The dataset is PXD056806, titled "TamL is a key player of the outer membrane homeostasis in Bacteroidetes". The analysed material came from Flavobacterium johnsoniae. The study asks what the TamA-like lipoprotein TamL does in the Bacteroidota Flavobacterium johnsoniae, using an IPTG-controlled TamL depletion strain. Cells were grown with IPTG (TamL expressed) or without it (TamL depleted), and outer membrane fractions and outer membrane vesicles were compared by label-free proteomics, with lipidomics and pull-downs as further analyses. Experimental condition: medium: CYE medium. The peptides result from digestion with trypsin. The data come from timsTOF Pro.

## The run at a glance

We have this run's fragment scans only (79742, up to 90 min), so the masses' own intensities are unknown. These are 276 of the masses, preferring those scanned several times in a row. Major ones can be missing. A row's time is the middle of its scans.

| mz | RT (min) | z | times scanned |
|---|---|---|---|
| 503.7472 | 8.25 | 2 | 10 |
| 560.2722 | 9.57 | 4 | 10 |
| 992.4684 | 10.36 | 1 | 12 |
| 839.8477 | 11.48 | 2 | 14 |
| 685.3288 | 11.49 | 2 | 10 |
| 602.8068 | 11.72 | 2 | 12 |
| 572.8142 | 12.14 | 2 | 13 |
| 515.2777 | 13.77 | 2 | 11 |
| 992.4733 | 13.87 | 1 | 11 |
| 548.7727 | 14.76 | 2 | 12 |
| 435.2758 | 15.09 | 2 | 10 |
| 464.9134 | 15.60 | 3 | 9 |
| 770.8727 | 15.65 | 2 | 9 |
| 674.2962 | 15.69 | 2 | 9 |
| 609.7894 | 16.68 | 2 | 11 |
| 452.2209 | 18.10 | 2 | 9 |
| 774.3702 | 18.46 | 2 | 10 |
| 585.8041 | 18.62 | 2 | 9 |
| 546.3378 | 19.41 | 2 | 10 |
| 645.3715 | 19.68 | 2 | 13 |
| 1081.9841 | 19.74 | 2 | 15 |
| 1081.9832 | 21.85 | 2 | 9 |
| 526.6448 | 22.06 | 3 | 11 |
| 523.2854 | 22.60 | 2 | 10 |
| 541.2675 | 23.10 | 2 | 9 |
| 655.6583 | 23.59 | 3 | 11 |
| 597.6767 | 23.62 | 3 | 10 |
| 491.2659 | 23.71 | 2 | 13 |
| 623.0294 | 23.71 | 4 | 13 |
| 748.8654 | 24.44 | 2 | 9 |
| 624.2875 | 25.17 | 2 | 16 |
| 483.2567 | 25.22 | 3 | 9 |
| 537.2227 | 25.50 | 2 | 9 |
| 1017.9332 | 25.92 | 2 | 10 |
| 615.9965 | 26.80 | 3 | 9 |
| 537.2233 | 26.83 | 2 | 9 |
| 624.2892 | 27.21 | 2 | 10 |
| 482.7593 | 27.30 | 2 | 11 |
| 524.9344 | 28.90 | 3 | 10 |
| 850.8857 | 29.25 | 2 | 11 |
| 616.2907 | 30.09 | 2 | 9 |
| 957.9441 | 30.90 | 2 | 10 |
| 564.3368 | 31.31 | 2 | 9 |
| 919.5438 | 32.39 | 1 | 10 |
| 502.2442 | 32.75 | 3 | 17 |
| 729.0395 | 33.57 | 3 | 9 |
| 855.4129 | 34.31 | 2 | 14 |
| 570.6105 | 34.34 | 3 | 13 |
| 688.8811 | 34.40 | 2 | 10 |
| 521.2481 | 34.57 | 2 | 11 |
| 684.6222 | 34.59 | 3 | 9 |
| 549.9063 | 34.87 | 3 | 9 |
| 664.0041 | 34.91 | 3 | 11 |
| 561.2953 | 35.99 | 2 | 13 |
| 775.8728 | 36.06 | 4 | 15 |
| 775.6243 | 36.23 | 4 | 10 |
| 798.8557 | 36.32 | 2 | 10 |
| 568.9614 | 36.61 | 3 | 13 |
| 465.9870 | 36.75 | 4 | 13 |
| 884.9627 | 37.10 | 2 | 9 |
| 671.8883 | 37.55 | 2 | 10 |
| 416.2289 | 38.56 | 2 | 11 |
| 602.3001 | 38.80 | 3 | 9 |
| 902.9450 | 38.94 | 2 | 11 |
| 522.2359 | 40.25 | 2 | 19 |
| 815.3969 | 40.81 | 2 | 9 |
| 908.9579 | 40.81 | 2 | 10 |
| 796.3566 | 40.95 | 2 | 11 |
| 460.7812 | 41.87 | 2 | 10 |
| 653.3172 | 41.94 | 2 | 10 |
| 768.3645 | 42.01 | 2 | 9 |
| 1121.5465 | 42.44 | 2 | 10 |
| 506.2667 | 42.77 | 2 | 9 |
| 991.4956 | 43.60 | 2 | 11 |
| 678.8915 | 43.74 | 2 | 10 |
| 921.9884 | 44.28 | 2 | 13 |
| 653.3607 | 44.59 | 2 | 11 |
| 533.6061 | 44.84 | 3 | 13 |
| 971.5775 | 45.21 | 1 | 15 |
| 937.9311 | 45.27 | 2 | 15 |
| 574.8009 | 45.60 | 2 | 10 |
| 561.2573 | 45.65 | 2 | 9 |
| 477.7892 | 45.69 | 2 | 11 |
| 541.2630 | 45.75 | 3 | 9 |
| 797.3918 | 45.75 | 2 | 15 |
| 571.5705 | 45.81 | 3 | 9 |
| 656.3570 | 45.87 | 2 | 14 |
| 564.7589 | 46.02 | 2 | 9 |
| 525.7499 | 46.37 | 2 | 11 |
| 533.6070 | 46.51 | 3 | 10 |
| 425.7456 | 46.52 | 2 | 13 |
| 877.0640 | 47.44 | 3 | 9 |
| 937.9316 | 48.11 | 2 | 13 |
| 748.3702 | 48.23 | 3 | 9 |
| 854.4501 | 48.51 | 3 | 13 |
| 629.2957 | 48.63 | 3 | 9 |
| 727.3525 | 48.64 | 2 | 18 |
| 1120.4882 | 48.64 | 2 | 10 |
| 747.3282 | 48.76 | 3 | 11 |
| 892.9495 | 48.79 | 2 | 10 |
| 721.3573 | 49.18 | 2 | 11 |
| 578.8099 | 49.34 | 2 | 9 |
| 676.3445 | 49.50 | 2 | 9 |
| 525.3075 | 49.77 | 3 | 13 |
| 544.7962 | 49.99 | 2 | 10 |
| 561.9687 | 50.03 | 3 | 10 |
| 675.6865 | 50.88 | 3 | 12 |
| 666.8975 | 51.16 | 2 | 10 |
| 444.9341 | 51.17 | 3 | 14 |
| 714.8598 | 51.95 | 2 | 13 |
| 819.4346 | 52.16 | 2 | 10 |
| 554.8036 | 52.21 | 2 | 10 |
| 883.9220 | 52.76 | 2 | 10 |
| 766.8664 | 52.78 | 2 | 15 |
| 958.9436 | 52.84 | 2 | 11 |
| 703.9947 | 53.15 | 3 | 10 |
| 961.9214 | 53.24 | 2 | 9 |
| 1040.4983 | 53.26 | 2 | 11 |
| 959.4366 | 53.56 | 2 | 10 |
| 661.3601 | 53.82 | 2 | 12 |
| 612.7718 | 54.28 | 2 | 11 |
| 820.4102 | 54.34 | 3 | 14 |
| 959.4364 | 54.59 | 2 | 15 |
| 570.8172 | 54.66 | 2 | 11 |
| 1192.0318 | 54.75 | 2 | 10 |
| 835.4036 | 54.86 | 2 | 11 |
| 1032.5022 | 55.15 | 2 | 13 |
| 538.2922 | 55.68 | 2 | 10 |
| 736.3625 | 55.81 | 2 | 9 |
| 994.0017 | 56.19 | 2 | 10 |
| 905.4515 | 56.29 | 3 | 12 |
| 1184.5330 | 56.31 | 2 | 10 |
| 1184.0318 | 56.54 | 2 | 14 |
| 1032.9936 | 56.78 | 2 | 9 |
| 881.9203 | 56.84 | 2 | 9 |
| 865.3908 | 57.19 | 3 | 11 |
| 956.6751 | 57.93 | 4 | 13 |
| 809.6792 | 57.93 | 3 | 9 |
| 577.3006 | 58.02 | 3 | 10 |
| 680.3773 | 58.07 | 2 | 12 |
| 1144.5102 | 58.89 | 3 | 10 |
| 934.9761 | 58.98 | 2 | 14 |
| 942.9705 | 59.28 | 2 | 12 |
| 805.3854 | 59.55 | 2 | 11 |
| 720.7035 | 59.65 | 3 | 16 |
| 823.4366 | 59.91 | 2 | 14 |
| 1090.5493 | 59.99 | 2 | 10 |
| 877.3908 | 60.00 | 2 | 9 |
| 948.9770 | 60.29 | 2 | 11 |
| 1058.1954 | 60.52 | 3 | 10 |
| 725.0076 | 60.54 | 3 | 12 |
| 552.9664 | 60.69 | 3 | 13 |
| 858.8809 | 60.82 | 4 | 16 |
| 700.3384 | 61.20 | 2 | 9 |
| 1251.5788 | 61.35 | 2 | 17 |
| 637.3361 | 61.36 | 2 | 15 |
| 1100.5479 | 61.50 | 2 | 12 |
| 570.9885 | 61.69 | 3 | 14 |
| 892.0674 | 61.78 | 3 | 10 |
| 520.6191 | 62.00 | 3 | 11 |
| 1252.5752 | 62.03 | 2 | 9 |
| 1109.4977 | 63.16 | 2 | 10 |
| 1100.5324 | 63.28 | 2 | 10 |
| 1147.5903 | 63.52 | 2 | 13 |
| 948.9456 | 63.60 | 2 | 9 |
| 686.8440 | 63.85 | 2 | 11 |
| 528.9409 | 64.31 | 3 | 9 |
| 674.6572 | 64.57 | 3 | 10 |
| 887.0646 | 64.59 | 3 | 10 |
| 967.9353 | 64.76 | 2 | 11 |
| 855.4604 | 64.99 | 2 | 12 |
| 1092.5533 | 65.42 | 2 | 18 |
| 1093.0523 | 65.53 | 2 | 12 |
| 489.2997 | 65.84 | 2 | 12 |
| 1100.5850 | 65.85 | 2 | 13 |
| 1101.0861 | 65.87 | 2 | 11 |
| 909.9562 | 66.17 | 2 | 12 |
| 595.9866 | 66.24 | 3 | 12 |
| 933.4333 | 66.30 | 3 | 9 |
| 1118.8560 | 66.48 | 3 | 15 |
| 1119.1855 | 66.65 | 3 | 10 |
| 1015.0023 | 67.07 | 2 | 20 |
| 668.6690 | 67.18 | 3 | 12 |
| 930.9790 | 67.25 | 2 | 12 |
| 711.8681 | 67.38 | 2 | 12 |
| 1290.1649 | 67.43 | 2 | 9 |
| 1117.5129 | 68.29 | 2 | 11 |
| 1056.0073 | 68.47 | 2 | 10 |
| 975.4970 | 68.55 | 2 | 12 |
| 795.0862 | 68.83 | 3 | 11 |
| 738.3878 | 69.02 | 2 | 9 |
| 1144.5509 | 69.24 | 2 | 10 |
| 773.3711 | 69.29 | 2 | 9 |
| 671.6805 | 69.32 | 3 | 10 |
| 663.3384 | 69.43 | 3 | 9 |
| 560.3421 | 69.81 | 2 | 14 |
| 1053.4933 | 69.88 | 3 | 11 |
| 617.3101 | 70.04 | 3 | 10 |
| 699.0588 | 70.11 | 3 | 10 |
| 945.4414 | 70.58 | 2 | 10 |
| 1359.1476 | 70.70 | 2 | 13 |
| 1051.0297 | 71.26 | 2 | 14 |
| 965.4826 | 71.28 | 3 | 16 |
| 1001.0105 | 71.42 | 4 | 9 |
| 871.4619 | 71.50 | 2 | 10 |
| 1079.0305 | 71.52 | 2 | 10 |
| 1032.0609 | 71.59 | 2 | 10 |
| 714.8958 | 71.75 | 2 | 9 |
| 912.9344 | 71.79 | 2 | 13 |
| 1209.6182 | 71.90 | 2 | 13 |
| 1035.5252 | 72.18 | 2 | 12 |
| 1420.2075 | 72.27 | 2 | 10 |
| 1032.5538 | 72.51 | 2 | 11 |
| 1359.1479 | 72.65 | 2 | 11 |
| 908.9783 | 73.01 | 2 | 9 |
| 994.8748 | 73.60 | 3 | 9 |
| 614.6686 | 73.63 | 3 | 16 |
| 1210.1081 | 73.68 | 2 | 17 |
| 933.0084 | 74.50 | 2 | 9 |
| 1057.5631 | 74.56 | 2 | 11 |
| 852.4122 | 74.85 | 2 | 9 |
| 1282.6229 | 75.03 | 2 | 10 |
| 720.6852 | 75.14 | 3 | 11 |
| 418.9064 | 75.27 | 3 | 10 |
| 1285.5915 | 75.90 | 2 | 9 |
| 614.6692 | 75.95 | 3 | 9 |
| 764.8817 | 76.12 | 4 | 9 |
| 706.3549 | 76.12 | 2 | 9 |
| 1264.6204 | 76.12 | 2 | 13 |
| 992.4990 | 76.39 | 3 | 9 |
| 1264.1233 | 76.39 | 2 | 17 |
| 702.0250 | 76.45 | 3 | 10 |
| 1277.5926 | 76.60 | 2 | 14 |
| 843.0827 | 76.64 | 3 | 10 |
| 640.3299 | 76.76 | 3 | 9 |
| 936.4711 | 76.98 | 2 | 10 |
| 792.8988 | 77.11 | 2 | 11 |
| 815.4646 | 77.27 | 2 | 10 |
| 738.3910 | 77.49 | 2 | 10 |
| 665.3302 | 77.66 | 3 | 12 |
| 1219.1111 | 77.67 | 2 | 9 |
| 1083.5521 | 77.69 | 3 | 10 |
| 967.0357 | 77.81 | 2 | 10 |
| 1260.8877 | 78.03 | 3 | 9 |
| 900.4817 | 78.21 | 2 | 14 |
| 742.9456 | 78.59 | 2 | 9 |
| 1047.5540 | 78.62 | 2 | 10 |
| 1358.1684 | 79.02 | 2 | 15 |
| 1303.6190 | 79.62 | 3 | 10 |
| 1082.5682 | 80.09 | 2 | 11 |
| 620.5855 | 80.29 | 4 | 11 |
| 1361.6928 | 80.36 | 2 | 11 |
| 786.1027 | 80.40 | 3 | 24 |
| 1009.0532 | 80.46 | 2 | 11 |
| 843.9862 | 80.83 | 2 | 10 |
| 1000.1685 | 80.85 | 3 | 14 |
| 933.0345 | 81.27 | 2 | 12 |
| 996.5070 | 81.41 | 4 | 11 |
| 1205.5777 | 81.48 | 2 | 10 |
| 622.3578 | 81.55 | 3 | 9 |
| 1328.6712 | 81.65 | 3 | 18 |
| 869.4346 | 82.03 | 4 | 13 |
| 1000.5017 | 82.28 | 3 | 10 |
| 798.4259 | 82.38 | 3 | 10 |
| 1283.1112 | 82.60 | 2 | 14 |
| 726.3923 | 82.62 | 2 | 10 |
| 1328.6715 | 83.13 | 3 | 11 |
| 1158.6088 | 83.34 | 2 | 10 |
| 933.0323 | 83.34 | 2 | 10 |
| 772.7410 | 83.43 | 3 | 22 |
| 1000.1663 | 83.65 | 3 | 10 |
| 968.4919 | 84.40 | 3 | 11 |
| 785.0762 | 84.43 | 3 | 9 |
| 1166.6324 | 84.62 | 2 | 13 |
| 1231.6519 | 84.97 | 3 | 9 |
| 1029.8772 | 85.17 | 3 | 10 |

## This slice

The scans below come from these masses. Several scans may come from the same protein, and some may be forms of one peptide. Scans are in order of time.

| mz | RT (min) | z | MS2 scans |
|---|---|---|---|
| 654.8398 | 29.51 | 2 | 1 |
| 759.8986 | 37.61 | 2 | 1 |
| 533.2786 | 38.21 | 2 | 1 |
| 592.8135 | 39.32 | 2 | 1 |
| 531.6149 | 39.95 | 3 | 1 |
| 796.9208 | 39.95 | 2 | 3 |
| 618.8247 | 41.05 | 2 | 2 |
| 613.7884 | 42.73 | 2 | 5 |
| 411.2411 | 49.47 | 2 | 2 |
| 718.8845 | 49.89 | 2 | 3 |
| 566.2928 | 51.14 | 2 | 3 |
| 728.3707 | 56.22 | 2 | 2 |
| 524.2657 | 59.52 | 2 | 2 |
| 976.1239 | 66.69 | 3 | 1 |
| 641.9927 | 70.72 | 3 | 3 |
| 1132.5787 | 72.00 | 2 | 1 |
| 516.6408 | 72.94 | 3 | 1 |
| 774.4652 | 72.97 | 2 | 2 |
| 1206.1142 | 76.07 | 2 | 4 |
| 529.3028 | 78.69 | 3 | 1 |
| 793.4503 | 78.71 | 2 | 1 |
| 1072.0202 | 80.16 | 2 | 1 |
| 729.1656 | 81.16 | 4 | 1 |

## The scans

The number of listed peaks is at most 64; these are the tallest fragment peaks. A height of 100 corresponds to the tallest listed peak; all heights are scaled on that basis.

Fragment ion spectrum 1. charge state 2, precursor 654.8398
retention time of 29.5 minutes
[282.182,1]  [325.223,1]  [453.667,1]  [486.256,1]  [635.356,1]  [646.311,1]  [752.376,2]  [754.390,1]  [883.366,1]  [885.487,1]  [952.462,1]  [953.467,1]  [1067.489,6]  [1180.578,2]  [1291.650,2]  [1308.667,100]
Marked peaks:
mz,ion
752.376,y6
952.462,y8
1067.489,y9
1180.578,y10
486.256,b4
1308.667,precursor
Match: KLDEAVEVYDK
Estimated confidence: 90%

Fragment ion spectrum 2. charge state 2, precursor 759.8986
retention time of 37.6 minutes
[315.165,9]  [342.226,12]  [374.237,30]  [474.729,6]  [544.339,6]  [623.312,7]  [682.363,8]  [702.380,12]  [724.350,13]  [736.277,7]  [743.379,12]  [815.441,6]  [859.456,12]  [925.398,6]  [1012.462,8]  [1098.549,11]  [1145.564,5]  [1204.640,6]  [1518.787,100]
Marked peaks:
mz,ion
374.237,y3
544.339,y5
1204.640,y11
702.380,y13 2+
315.165,b3
1145.564,b11
1518.787,precursor
Match: DAKDFNNGIAVVQK
Estimated confidence: 90%

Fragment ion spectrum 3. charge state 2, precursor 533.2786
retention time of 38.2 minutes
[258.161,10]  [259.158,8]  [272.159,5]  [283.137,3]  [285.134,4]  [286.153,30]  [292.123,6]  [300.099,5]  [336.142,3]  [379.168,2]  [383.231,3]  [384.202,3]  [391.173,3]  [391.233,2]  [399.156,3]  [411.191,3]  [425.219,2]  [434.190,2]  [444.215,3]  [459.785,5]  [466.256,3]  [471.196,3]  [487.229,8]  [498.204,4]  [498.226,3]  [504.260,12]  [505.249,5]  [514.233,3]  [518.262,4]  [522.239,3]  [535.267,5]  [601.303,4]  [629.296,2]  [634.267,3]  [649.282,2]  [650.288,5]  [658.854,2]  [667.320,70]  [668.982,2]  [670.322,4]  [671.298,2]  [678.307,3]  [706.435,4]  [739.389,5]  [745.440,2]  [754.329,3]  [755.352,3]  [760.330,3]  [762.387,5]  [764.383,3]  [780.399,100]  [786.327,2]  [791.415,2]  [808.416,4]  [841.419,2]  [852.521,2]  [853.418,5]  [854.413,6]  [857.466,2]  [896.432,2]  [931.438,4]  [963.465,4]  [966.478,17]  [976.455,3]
Marked peaks:
mz,ion
504.260,y4
667.320,y5
780.399,y6
966.478,y7
286.153,b2
487.229,y4-NH3
650.288,y5-NH3
762.387,y6-H2O
258.161,a2
Match: VWIYQSNR
Estimated confidence: 99%

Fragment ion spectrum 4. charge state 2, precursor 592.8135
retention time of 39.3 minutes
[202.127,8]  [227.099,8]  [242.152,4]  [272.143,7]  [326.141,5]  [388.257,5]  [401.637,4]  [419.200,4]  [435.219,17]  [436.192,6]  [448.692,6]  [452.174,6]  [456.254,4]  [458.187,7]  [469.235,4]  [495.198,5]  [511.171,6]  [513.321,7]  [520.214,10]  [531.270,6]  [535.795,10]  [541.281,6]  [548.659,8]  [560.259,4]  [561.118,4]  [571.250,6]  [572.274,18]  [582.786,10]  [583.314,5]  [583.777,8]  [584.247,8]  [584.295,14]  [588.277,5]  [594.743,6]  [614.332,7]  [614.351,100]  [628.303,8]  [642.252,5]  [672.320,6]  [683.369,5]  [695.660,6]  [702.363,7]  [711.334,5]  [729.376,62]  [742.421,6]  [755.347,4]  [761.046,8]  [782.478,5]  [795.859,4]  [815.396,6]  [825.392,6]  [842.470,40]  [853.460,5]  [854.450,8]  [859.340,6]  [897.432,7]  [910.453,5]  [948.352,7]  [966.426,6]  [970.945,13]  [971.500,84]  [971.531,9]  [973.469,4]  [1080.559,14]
Marked peaks: none made
Match: unassigned

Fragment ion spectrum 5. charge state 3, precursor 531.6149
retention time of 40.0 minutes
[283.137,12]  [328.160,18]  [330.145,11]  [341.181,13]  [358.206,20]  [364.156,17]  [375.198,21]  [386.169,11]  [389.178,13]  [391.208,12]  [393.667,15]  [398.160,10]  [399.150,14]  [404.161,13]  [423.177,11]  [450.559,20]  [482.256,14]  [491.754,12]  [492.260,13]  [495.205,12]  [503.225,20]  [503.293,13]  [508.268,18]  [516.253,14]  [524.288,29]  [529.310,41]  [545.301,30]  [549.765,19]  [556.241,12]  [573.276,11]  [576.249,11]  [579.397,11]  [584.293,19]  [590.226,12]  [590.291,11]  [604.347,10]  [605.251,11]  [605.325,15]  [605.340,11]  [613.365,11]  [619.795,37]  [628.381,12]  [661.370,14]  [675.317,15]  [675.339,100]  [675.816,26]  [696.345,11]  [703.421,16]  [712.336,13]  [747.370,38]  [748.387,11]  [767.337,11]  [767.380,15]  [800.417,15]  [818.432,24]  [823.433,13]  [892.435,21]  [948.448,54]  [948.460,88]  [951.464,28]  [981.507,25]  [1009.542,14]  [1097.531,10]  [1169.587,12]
Marked peaks:
mz,ion
375.198,y3
503.293,y4
604.347,y5
703.421,y6
818.432,y7
981.507,y8
584.293,y10 2+
619.795,y11 2+
800.417,y7-H2O
482.256,y8-H2O 2+
675.317,y12-NH3 2+
Match: LLQAADYDVTKAER
Estimated confidence: 99%

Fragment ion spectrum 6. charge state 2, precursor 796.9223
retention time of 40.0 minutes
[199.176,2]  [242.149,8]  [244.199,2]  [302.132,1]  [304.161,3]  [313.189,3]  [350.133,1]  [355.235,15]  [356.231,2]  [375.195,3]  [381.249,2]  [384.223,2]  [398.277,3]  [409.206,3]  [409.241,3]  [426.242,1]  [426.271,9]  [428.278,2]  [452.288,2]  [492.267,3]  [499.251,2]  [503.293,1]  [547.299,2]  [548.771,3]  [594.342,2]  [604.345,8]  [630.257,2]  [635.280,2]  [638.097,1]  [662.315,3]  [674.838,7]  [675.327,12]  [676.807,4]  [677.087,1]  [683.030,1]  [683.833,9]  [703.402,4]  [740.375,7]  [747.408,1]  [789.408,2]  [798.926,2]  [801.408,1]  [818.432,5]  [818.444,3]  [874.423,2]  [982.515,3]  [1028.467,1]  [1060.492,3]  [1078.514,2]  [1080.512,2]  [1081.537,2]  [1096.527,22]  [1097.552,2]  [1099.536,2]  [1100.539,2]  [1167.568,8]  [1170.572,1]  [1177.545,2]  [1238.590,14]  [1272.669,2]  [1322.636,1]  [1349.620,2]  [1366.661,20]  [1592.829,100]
Same neutral mass as scan 5, in a different charge state and at about the same time. Recurring here: scan 5's y3, y4, y5 and y7.
Marked peaks:
mz,ion
304.161,y2
375.195,y3
503.293,y4
604.345,y5
703.402,y6
818.432,y7
1096.527,y9
548.771,y9 2+
1167.568,y10
1238.590,y11
1366.661,y12
683.833,y12 2+
740.375,y13 2+
355.235,b3
426.271,b4
801.408,y7-NH3
1078.514,y9-H2O
1349.620,y12-NH3
675.327,y12-NH3 2+
409.241,b4-NH3
398.277,a4
1592.829,precursor
242.149,internal-LQ
313.189,internal-LQA
350.133,internal-ADY
384.223,internal-LQAA
Match: LLQAADYDVTKAER
Estimated confidence: 99%

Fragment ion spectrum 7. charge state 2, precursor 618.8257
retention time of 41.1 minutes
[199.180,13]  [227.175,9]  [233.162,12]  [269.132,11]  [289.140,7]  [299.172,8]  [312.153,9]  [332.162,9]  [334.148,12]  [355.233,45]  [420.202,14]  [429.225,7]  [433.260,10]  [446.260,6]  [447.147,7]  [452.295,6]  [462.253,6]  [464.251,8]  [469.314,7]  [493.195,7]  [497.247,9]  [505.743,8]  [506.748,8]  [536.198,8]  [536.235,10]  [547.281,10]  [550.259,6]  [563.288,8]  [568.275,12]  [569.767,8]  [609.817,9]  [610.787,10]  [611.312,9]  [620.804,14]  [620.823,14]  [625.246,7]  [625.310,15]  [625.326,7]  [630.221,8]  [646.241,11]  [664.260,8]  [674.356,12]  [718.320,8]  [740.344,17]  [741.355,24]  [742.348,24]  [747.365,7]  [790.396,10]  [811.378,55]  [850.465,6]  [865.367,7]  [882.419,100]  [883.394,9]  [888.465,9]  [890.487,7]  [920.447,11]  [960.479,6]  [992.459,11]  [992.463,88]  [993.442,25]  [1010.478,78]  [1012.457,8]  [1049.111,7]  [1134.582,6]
Relative to scan 6, the neutral mass is about 356.19 Da lighter. The peaks in common include scan 6's b3. Shifted by that mass, divided by the ion's charge: that scan's y9 to 740.344 (y6 here), y10 to 811.378 (y7 here), y12 to 1010.478 (y9 here), y12 2+ to 505.743 (y9 2+ here).
Marked peaks:
mz,ion
462.253,y4
740.344,y6
811.378,y7
882.419,y8
1010.478,y9
505.743,y9 2+
227.175,b2
355.233,b3
992.463,y9-H2O
993.442,y9-NH3
199.180,a2
609.817,precursor-H2O 2+
493.195,internal-DYDV
Match: LLQAADYDVTK
Estimated confidence: 99%

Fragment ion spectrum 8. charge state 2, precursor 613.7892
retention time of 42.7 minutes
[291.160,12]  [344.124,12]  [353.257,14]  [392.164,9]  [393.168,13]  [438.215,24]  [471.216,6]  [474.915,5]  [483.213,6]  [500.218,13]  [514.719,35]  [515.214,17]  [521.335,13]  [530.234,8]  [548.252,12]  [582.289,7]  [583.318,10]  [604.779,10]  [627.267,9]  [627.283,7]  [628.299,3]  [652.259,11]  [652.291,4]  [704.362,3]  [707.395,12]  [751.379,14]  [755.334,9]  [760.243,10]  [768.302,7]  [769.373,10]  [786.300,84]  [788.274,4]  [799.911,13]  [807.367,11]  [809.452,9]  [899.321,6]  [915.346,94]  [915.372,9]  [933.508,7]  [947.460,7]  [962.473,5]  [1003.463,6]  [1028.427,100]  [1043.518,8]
Marked peaks:
mz,ion
392.164,y3
786.300,y6
915.346,y7
1028.427,y8
514.719,y8 2+
768.302,y6-H2O
604.779,precursor-H2O 2+
Match: VVLEC[+57.0215]SFC[+57.0215]GR
Estimated confidence: 90%

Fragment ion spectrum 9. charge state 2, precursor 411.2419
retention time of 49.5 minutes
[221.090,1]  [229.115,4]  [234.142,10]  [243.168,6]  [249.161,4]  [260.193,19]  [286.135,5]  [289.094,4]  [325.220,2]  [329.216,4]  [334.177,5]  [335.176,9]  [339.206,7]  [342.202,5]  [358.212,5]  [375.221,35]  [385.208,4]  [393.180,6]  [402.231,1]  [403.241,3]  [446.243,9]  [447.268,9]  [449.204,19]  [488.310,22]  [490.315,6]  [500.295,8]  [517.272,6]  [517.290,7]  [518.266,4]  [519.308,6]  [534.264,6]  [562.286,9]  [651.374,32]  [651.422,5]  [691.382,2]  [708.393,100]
Marked peaks:
mz,ion
260.193,y2
375.221,y3
488.310,y4
651.374,y5
708.393,y6
334.177,b3
447.268,b4
562.286,b5
243.168,y2-NH3
402.231,precursor-H2O 2+
342.202,internal-IDL
449.204,internal-GYID
Match: IGYIDLK
Estimated confidence: 99%

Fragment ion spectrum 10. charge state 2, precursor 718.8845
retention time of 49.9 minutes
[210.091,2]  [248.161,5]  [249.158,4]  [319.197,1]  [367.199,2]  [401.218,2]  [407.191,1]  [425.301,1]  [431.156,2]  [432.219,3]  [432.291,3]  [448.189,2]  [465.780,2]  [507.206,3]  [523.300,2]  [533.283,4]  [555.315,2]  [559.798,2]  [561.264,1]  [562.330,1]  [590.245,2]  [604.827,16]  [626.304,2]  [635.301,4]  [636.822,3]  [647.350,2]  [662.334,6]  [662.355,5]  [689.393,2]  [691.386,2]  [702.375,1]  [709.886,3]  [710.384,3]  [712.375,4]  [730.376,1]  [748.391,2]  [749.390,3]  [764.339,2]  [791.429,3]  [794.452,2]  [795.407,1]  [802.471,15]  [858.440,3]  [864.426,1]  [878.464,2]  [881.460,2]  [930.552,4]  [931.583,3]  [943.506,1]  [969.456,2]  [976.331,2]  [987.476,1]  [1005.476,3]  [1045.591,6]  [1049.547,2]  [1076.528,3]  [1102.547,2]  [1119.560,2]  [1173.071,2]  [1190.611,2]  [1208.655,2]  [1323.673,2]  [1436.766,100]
Marked peaks:
mz,ion
248.161,y2
319.197,y3
689.393,y6
802.471,y7
930.552,y8
465.780,y8 2+
1045.591,y9
523.300,y9 2+
1208.655,y10
604.827,y10 2+
1323.673,y11
662.334,y11 2+
507.206,b4
635.301,b5
748.391,b6
1005.476,b8
559.798,b9 2+
730.376,b6-H2O
858.440,b7-H2O
987.476,b8-H2O
636.822,b11-H2O 2+
709.886,precursor-H2O 2+
710.384,precursor-NH3 2+
1436.766,precursor
407.191,internal-YDK
Match: LDYDKIQEIATK
Estimated confidence: 99%

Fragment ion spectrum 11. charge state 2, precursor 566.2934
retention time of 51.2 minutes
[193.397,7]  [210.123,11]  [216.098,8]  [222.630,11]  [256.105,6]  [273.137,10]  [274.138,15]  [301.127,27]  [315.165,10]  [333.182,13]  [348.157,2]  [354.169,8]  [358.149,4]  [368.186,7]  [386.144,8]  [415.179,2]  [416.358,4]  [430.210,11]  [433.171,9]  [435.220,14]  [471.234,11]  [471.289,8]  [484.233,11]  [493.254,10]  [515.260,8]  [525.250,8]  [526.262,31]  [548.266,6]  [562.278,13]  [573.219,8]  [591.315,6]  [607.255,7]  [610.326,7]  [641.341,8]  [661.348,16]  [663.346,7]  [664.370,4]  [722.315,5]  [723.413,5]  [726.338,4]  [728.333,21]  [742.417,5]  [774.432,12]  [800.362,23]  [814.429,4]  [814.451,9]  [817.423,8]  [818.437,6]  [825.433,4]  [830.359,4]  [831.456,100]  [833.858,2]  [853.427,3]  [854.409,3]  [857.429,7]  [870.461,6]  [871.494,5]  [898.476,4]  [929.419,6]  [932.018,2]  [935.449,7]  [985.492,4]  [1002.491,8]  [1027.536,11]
Marked peaks:
mz,ion
333.182,y3
548.266,y5
661.348,y6
774.432,y7
831.456,y8
301.127,b2
358.149,b3
471.234,b4
315.165,y3-H2O
814.429,y8-NH3
273.137,a2
Match: NWGIINTEGK
Estimated confidence: 99%

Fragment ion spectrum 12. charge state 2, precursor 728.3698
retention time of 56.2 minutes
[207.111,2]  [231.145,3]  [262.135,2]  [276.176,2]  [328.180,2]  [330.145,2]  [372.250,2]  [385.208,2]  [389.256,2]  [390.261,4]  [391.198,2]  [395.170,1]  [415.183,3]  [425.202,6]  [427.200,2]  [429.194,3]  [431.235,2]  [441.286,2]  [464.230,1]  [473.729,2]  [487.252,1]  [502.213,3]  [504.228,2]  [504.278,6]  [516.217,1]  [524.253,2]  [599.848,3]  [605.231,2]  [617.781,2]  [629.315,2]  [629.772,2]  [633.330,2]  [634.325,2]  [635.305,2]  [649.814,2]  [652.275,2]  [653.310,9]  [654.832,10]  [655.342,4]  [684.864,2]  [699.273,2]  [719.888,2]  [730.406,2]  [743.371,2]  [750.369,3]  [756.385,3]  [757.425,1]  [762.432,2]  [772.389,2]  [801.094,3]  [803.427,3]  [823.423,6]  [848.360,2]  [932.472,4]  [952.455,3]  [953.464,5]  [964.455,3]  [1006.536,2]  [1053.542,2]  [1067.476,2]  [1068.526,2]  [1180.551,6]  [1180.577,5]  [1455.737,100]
Relative to scan 1, this peptide measures about 147.06 Da heavier. Recurring here: that scan's y8, y9 and y10. Moved by the same mass: that scan's b4 to 633.330 (b5 here).
Marked peaks:
mz,ion
262.135,y2
425.202,y3
653.310,y5
823.423,y7
952.455,y8
1067.476,y9
1180.577,y10
654.832,y11 2+
276.176,b2
389.256,b3
504.278,b4
633.330,b5
803.427,b7
932.472,b8
635.305,y5-H2O
487.252,b4-NH3
1455.737,precursor
415.183,internal-DEAV
429.194,internal-LDEA
Match: FKLDEAVEVYDK
Estimated confidence: 99%

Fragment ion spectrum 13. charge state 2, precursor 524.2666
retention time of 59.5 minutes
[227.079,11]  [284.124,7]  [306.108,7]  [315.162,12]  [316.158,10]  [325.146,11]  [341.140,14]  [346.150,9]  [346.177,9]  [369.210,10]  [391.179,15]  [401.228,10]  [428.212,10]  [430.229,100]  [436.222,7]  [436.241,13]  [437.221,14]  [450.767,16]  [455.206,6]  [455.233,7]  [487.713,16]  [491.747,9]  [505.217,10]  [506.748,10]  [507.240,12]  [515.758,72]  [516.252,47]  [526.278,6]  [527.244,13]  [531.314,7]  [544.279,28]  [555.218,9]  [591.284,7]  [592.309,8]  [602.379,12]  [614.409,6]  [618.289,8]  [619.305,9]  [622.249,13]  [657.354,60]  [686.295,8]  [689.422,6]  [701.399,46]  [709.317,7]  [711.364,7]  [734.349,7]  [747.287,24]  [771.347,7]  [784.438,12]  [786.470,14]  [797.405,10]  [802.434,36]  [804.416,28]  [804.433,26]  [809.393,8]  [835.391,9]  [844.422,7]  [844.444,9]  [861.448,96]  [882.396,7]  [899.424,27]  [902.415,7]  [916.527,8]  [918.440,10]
Marked peaks:
mz,ion
430.229,y4
544.279,y5
657.354,y6
804.433,y7
861.448,y8
391.179,b3
315.162,y3-H2O
527.244,y5-NH3
844.422,y8-NH3
515.758,precursor-NH3 2+
284.124,internal-PEG
Match: WGFINPEGK
Estimated confidence: 99%

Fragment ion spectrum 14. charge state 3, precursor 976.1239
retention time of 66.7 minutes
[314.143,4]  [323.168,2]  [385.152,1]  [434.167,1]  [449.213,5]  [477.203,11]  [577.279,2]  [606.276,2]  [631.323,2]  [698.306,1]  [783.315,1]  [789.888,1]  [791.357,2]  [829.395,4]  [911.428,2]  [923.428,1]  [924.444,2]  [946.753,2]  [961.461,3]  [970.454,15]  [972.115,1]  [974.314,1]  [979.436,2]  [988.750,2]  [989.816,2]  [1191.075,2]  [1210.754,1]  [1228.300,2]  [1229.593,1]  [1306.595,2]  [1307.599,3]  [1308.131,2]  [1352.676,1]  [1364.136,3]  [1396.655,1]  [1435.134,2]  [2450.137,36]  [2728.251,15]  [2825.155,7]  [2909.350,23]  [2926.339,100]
Marked peaks:
mz,ion
829.395,y14 2+
923.428,y16 2+
2450.137,y21
1364.136,y23 2+
314.143,b3
477.203,b4
1306.595,b22 2+
449.213,a4
970.454,precursor-NH3 3+
2926.339,precursor
Match: AQNYPNMYVSTGLHDSQVQYWEPAK
Estimated confidence: 90%

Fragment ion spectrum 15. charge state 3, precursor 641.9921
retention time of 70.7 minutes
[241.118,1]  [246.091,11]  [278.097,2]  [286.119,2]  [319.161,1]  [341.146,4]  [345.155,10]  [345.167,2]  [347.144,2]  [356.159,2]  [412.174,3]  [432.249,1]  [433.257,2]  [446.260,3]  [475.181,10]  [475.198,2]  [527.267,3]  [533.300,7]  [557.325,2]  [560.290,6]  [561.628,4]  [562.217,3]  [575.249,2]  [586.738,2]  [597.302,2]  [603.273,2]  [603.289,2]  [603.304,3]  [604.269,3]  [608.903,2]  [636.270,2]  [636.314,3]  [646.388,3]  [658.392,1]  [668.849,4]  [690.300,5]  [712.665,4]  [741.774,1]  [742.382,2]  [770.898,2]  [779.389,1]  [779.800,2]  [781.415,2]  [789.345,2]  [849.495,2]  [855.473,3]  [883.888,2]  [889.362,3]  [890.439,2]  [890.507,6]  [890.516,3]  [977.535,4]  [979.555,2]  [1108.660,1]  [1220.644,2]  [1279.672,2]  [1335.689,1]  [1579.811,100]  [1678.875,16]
Marked peaks:
mz,ion
432.249,y4
533.300,y5
646.388,y6
890.507,y8
977.535,y9
1220.644,y11
1335.689,y12
1579.811,y14
1678.875,y15
246.091,b2
345.155,b3
781.415,y14-H2O 2+
636.314,precursor-NH3 3+
475.181,internal-PFDD
603.273,internal-PFDDK
Match: NMVPFDDKSPFITSGIR
Estimated confidence: 99%

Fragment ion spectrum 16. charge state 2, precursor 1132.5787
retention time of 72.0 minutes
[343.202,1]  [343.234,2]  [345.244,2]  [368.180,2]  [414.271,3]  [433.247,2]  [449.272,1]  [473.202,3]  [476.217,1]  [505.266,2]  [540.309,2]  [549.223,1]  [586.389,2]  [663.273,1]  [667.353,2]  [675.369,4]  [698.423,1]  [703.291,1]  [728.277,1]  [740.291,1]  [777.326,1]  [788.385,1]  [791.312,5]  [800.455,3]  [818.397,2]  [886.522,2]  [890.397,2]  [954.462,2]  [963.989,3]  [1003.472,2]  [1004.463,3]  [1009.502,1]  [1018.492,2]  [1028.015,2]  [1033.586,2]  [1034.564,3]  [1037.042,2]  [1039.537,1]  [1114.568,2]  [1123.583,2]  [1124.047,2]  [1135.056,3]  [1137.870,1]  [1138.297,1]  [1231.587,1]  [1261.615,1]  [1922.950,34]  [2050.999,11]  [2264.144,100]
Marked peaks:
mz,ion
343.234,y3
414.271,y4
698.423,y7
1922.950,y18
540.309,b5
1003.472,b9
1231.587,b11
1123.583,precursor-H2O 2+
2264.144,precursor
476.217,internal-PTYN
Match: VIEPTYNDAEVFSTNGLAPVK
Estimated confidence: 90%

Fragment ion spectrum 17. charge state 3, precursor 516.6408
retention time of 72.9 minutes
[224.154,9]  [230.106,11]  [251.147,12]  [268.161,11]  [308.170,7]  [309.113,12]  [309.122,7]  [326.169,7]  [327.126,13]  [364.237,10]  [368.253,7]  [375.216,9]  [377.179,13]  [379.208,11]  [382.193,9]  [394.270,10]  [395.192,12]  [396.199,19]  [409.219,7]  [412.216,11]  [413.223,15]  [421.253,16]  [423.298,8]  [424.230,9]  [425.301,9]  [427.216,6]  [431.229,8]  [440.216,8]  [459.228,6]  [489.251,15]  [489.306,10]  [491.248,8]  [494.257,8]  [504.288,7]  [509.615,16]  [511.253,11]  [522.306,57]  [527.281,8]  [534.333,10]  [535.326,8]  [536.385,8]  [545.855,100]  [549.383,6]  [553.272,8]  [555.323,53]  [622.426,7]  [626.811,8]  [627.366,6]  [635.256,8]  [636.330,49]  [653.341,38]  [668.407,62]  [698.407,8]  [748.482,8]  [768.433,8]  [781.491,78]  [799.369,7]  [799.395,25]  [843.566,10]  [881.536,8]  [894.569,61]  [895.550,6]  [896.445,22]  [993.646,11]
Marked peaks:
mz,ion
555.323,y5
668.407,y6
781.491,y7
894.569,y8
993.646,y9
545.855,y10 2+
327.126,b3-H2O
440.216,b4-H2O
636.330,b6-H2O
308.170,internal-IGH
409.219,internal-GHIT
421.253,internal-LIGH
423.298,internal-IPVI
Match: ETNIPVILIGHITK
Estimated confidence: 90%

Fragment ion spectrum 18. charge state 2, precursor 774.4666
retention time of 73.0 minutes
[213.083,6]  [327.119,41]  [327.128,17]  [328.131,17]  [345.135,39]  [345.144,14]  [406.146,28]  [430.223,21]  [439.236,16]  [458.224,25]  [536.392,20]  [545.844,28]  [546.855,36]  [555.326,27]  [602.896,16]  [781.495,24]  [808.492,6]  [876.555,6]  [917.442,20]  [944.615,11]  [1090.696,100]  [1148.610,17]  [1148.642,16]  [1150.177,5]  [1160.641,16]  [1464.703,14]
Marked peaks:
mz,ion
555.326,y5
781.495,y7
1090.696,y10
345.144,b3
458.224,b4
327.128,b3-H2O
Match: ETNIPVILIGHITK
Estimated confidence: 90%

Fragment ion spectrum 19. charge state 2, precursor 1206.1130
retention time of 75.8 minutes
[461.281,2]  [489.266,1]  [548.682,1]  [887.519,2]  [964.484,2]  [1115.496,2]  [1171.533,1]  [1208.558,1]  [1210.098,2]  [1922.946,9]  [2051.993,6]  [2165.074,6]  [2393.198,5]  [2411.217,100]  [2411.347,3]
Marked peaks:
mz,ion
1922.946,y18
2051.993,y19
2165.074,y20
489.266,b4
964.484,b8
2411.217,precursor
Match: FVIEPTYNDAEVFSTNGLAPVK
Estimated confidence: 60%

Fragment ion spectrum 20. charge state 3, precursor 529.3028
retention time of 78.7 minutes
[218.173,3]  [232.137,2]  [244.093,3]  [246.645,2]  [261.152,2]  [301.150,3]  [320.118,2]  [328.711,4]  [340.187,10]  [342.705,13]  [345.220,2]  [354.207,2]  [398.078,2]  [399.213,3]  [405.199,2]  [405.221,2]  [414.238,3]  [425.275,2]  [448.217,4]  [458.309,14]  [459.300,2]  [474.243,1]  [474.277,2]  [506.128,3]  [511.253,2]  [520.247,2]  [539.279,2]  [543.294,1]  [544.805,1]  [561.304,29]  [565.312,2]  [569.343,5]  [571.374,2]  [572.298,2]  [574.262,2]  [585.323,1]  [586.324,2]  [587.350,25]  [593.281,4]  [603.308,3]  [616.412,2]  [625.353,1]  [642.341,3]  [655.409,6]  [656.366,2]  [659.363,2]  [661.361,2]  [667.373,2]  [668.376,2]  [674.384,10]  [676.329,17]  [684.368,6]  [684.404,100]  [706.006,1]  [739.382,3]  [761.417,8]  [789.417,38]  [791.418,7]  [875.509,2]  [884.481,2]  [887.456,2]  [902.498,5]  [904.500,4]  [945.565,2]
Marked peaks:
mz,ion
232.137,y2
345.220,y3
458.309,y4
587.350,y5
684.404,y6
342.705,y6 2+
676.329,b6
789.417,b7
902.498,b8
569.343,y5-H2O
667.373,y6-NH3
340.187,b3-NH3
301.150,b5-H2O 2+
884.481,b8-H2O
761.417,a7
448.217,internal-KDFG
Match: DIKDFGLIPEIIGR
Estimated confidence: 99%

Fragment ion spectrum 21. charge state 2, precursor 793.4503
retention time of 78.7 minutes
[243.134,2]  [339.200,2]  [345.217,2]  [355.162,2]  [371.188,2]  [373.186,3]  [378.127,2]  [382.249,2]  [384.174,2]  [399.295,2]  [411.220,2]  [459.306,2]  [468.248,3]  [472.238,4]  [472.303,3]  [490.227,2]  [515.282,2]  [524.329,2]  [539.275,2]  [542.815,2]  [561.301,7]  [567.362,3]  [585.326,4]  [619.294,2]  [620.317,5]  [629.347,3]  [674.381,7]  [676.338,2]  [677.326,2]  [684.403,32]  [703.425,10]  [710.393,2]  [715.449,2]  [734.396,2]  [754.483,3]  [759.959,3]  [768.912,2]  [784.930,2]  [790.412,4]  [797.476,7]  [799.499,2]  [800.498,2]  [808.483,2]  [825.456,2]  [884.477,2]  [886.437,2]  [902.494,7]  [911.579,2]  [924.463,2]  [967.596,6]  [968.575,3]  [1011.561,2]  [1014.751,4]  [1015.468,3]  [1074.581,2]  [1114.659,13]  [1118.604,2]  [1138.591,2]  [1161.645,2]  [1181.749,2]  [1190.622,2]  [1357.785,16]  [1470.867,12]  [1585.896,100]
Same neutral mass as scan 20, at another charge and at about the same time. Shared peaks include scan 20's b6, b8 and y6.
Marked peaks:
mz,ion
684.403,y6
797.476,y7
967.596,y9
1114.659,y10
1357.785,y12
1470.867,y13
472.238,b4
676.338,b6
902.494,b8
339.200,b3-H2O
884.477,b8-H2O
784.930,precursor-NH3 2+
1585.896,precursor
Match: DIKDFGLIPEIIGR
Estimated confidence: 99%

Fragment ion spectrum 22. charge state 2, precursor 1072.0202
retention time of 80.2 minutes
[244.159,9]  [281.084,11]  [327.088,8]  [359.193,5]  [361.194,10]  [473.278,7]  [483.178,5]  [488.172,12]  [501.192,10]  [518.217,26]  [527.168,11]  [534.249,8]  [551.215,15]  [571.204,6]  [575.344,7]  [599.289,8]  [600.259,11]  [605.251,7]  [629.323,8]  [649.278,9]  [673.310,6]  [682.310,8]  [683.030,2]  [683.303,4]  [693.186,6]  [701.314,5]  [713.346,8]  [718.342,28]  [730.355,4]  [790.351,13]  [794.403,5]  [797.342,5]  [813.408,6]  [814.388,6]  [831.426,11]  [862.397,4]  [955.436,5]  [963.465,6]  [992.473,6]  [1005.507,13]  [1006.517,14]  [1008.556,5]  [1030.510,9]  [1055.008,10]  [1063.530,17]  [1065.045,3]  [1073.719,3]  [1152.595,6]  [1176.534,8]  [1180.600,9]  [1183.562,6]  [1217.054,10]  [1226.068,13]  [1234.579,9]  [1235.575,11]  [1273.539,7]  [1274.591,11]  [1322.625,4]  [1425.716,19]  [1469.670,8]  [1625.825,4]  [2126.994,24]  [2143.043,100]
Marked peaks:
mz,ion
359.193,y3
1005.507,y9
1152.595,y10
1425.716,y12
713.346,y12 2+
1625.825,y14
813.408,y14 2+
518.217,b5
605.251,b6
718.342,b7
831.426,b8
501.192,b5-NH3
701.314,b7-NH3
814.388,b8-NH3
1063.530,precursor-NH3 2+
2143.043,precursor
1006.517,y9 M+1
Match: TTSNNSLLC[+57.0215]FGDTFLLDPK
Estimated confidence: 90%

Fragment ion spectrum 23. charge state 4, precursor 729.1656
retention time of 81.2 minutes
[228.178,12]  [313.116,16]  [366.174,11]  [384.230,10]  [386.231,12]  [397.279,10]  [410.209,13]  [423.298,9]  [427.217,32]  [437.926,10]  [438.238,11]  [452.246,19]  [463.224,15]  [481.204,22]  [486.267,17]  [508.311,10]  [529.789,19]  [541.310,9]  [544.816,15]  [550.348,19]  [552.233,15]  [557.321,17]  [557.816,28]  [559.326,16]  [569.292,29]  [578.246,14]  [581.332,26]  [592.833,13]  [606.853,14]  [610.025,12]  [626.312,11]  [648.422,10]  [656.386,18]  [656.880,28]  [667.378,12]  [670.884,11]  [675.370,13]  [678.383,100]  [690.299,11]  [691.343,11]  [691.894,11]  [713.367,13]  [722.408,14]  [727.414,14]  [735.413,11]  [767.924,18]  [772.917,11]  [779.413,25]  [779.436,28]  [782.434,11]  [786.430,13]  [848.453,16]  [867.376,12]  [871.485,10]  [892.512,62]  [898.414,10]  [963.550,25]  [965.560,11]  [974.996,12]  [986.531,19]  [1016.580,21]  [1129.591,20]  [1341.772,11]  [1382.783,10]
Marked peaks:
mz,ion
581.332,y5
678.383,y6
779.436,y7
892.512,y8
963.550,y9
423.298,b4
1016.580,b9
557.321,b10 2+
606.853,b11 2+
656.386,b12 2+
1382.783,b13
691.894,b13 2+
727.414,b14 2+
427.217,internal-PLTD
481.204,internal-HDLD
569.292,internal-PLTDAA
691.343,internal-PIHDLD
Match: LLVPIHDLDPVVAAPLTDAALTPYSAIK
Estimated confidence: 90%

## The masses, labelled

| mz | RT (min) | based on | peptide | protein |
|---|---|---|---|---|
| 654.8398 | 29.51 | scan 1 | KLDEAVEVYDK | alcohol dehydrogenase (A0A1M5TUD4) |
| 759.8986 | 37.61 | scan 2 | DAKDFNNGIAVVQK | WG repeat-containing protein (A5FKY2) |
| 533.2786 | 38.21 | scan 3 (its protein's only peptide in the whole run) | VWIYQSNR | ABC transporter ATPase (A0A1M5IEG2) (rests on one peptide) |
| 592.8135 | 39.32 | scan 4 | no label | - |
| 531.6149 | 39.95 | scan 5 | LLQAADYDVTKAER | clpX |
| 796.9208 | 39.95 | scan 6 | LLQAADYDVTKAER | clpX |
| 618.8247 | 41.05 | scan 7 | LLQAADYDVTK | clpX |
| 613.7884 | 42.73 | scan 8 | VVLEC[+57.0215]SFC[+57.0215]GR | clpX |
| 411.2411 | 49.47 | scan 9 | IGYIDLK | WG repeat-containing protein (A5FKY2) |
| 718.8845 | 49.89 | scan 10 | LDYDKIQEIATK | glyA |
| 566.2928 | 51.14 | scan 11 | NWGIINTEGK | WG repeat-containing protein (A5FKY2) |
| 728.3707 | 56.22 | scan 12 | FKLDEAVEVYDK | alcohol dehydrogenase (A0A1M5TUD4) |
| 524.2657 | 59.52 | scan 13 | WGFINPEGK | WG repeat-containing protein (A5FKY2) |
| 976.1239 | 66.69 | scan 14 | AQNYPNMYVSTGLHDSQVQYWEPAK | Proline-specific endopeptidase (A5FGU1) |
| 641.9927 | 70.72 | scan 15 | NMVPFDDKSPFITSGIR | glyA |
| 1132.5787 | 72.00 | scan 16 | VIEPTYNDAEVFSTNGLAPVK | WG repeat-containing protein (A5FKY2) |
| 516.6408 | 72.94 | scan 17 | ETNIPVILIGHITK | radA |
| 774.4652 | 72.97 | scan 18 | ETNIPVILIGHITK | radA |
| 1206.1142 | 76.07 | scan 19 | FVIEPTYNDAEVFSTNGLAPVK (uncertain) | WG repeat-containing protein (A5FKY2), if the peptide is right |
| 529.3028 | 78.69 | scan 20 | DIKDFGLIPEIIGR | clpX |
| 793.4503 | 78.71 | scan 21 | DIKDFGLIPEIIGR | clpX |
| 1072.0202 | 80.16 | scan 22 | TTSNNSLLC[+57.0215]FGDTFLLDPK | T9SS type B sorting domain-containing protein (A5FA40) |
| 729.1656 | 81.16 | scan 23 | LLVPIHDLDPVVAAPLTDAALTPYSAIK | alcohol dehydrogenase (A0A1M5TUD4) |

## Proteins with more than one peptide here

- Scans 1, 12 and 23: 3 peptides of alcohol dehydrogenase (SAMN05444388_11243, A0A1M5TUD4). These scans cover residues 132-159 and 316-327 of its 341 residues.
- Scans 2, 9, 11, 13 and 16: 5 peptides of WG repeat-containing protein (Fjoh_1108, A5FKY2). These scans cover residues 81-94, 165-174, 234-240, 268-276 and 278-298 of its 409 residues. Scan 19 may belong here too.
- Scans 5, 6, 7, 8, 20 and 21: 4 peptides of ATP-dependent Clp protease ATP-binding subunit ClpX (clpX, A5FJ88). These scans cover residues 4-13, 160-173 and 286-299 of its 410 residues.
- Scans 10 and 15: 2 peptides of Serine hydroxymethyltransferase (glyA, A5FEF4). These scans cover residues 146-157 and 353-369 of its 424 residues.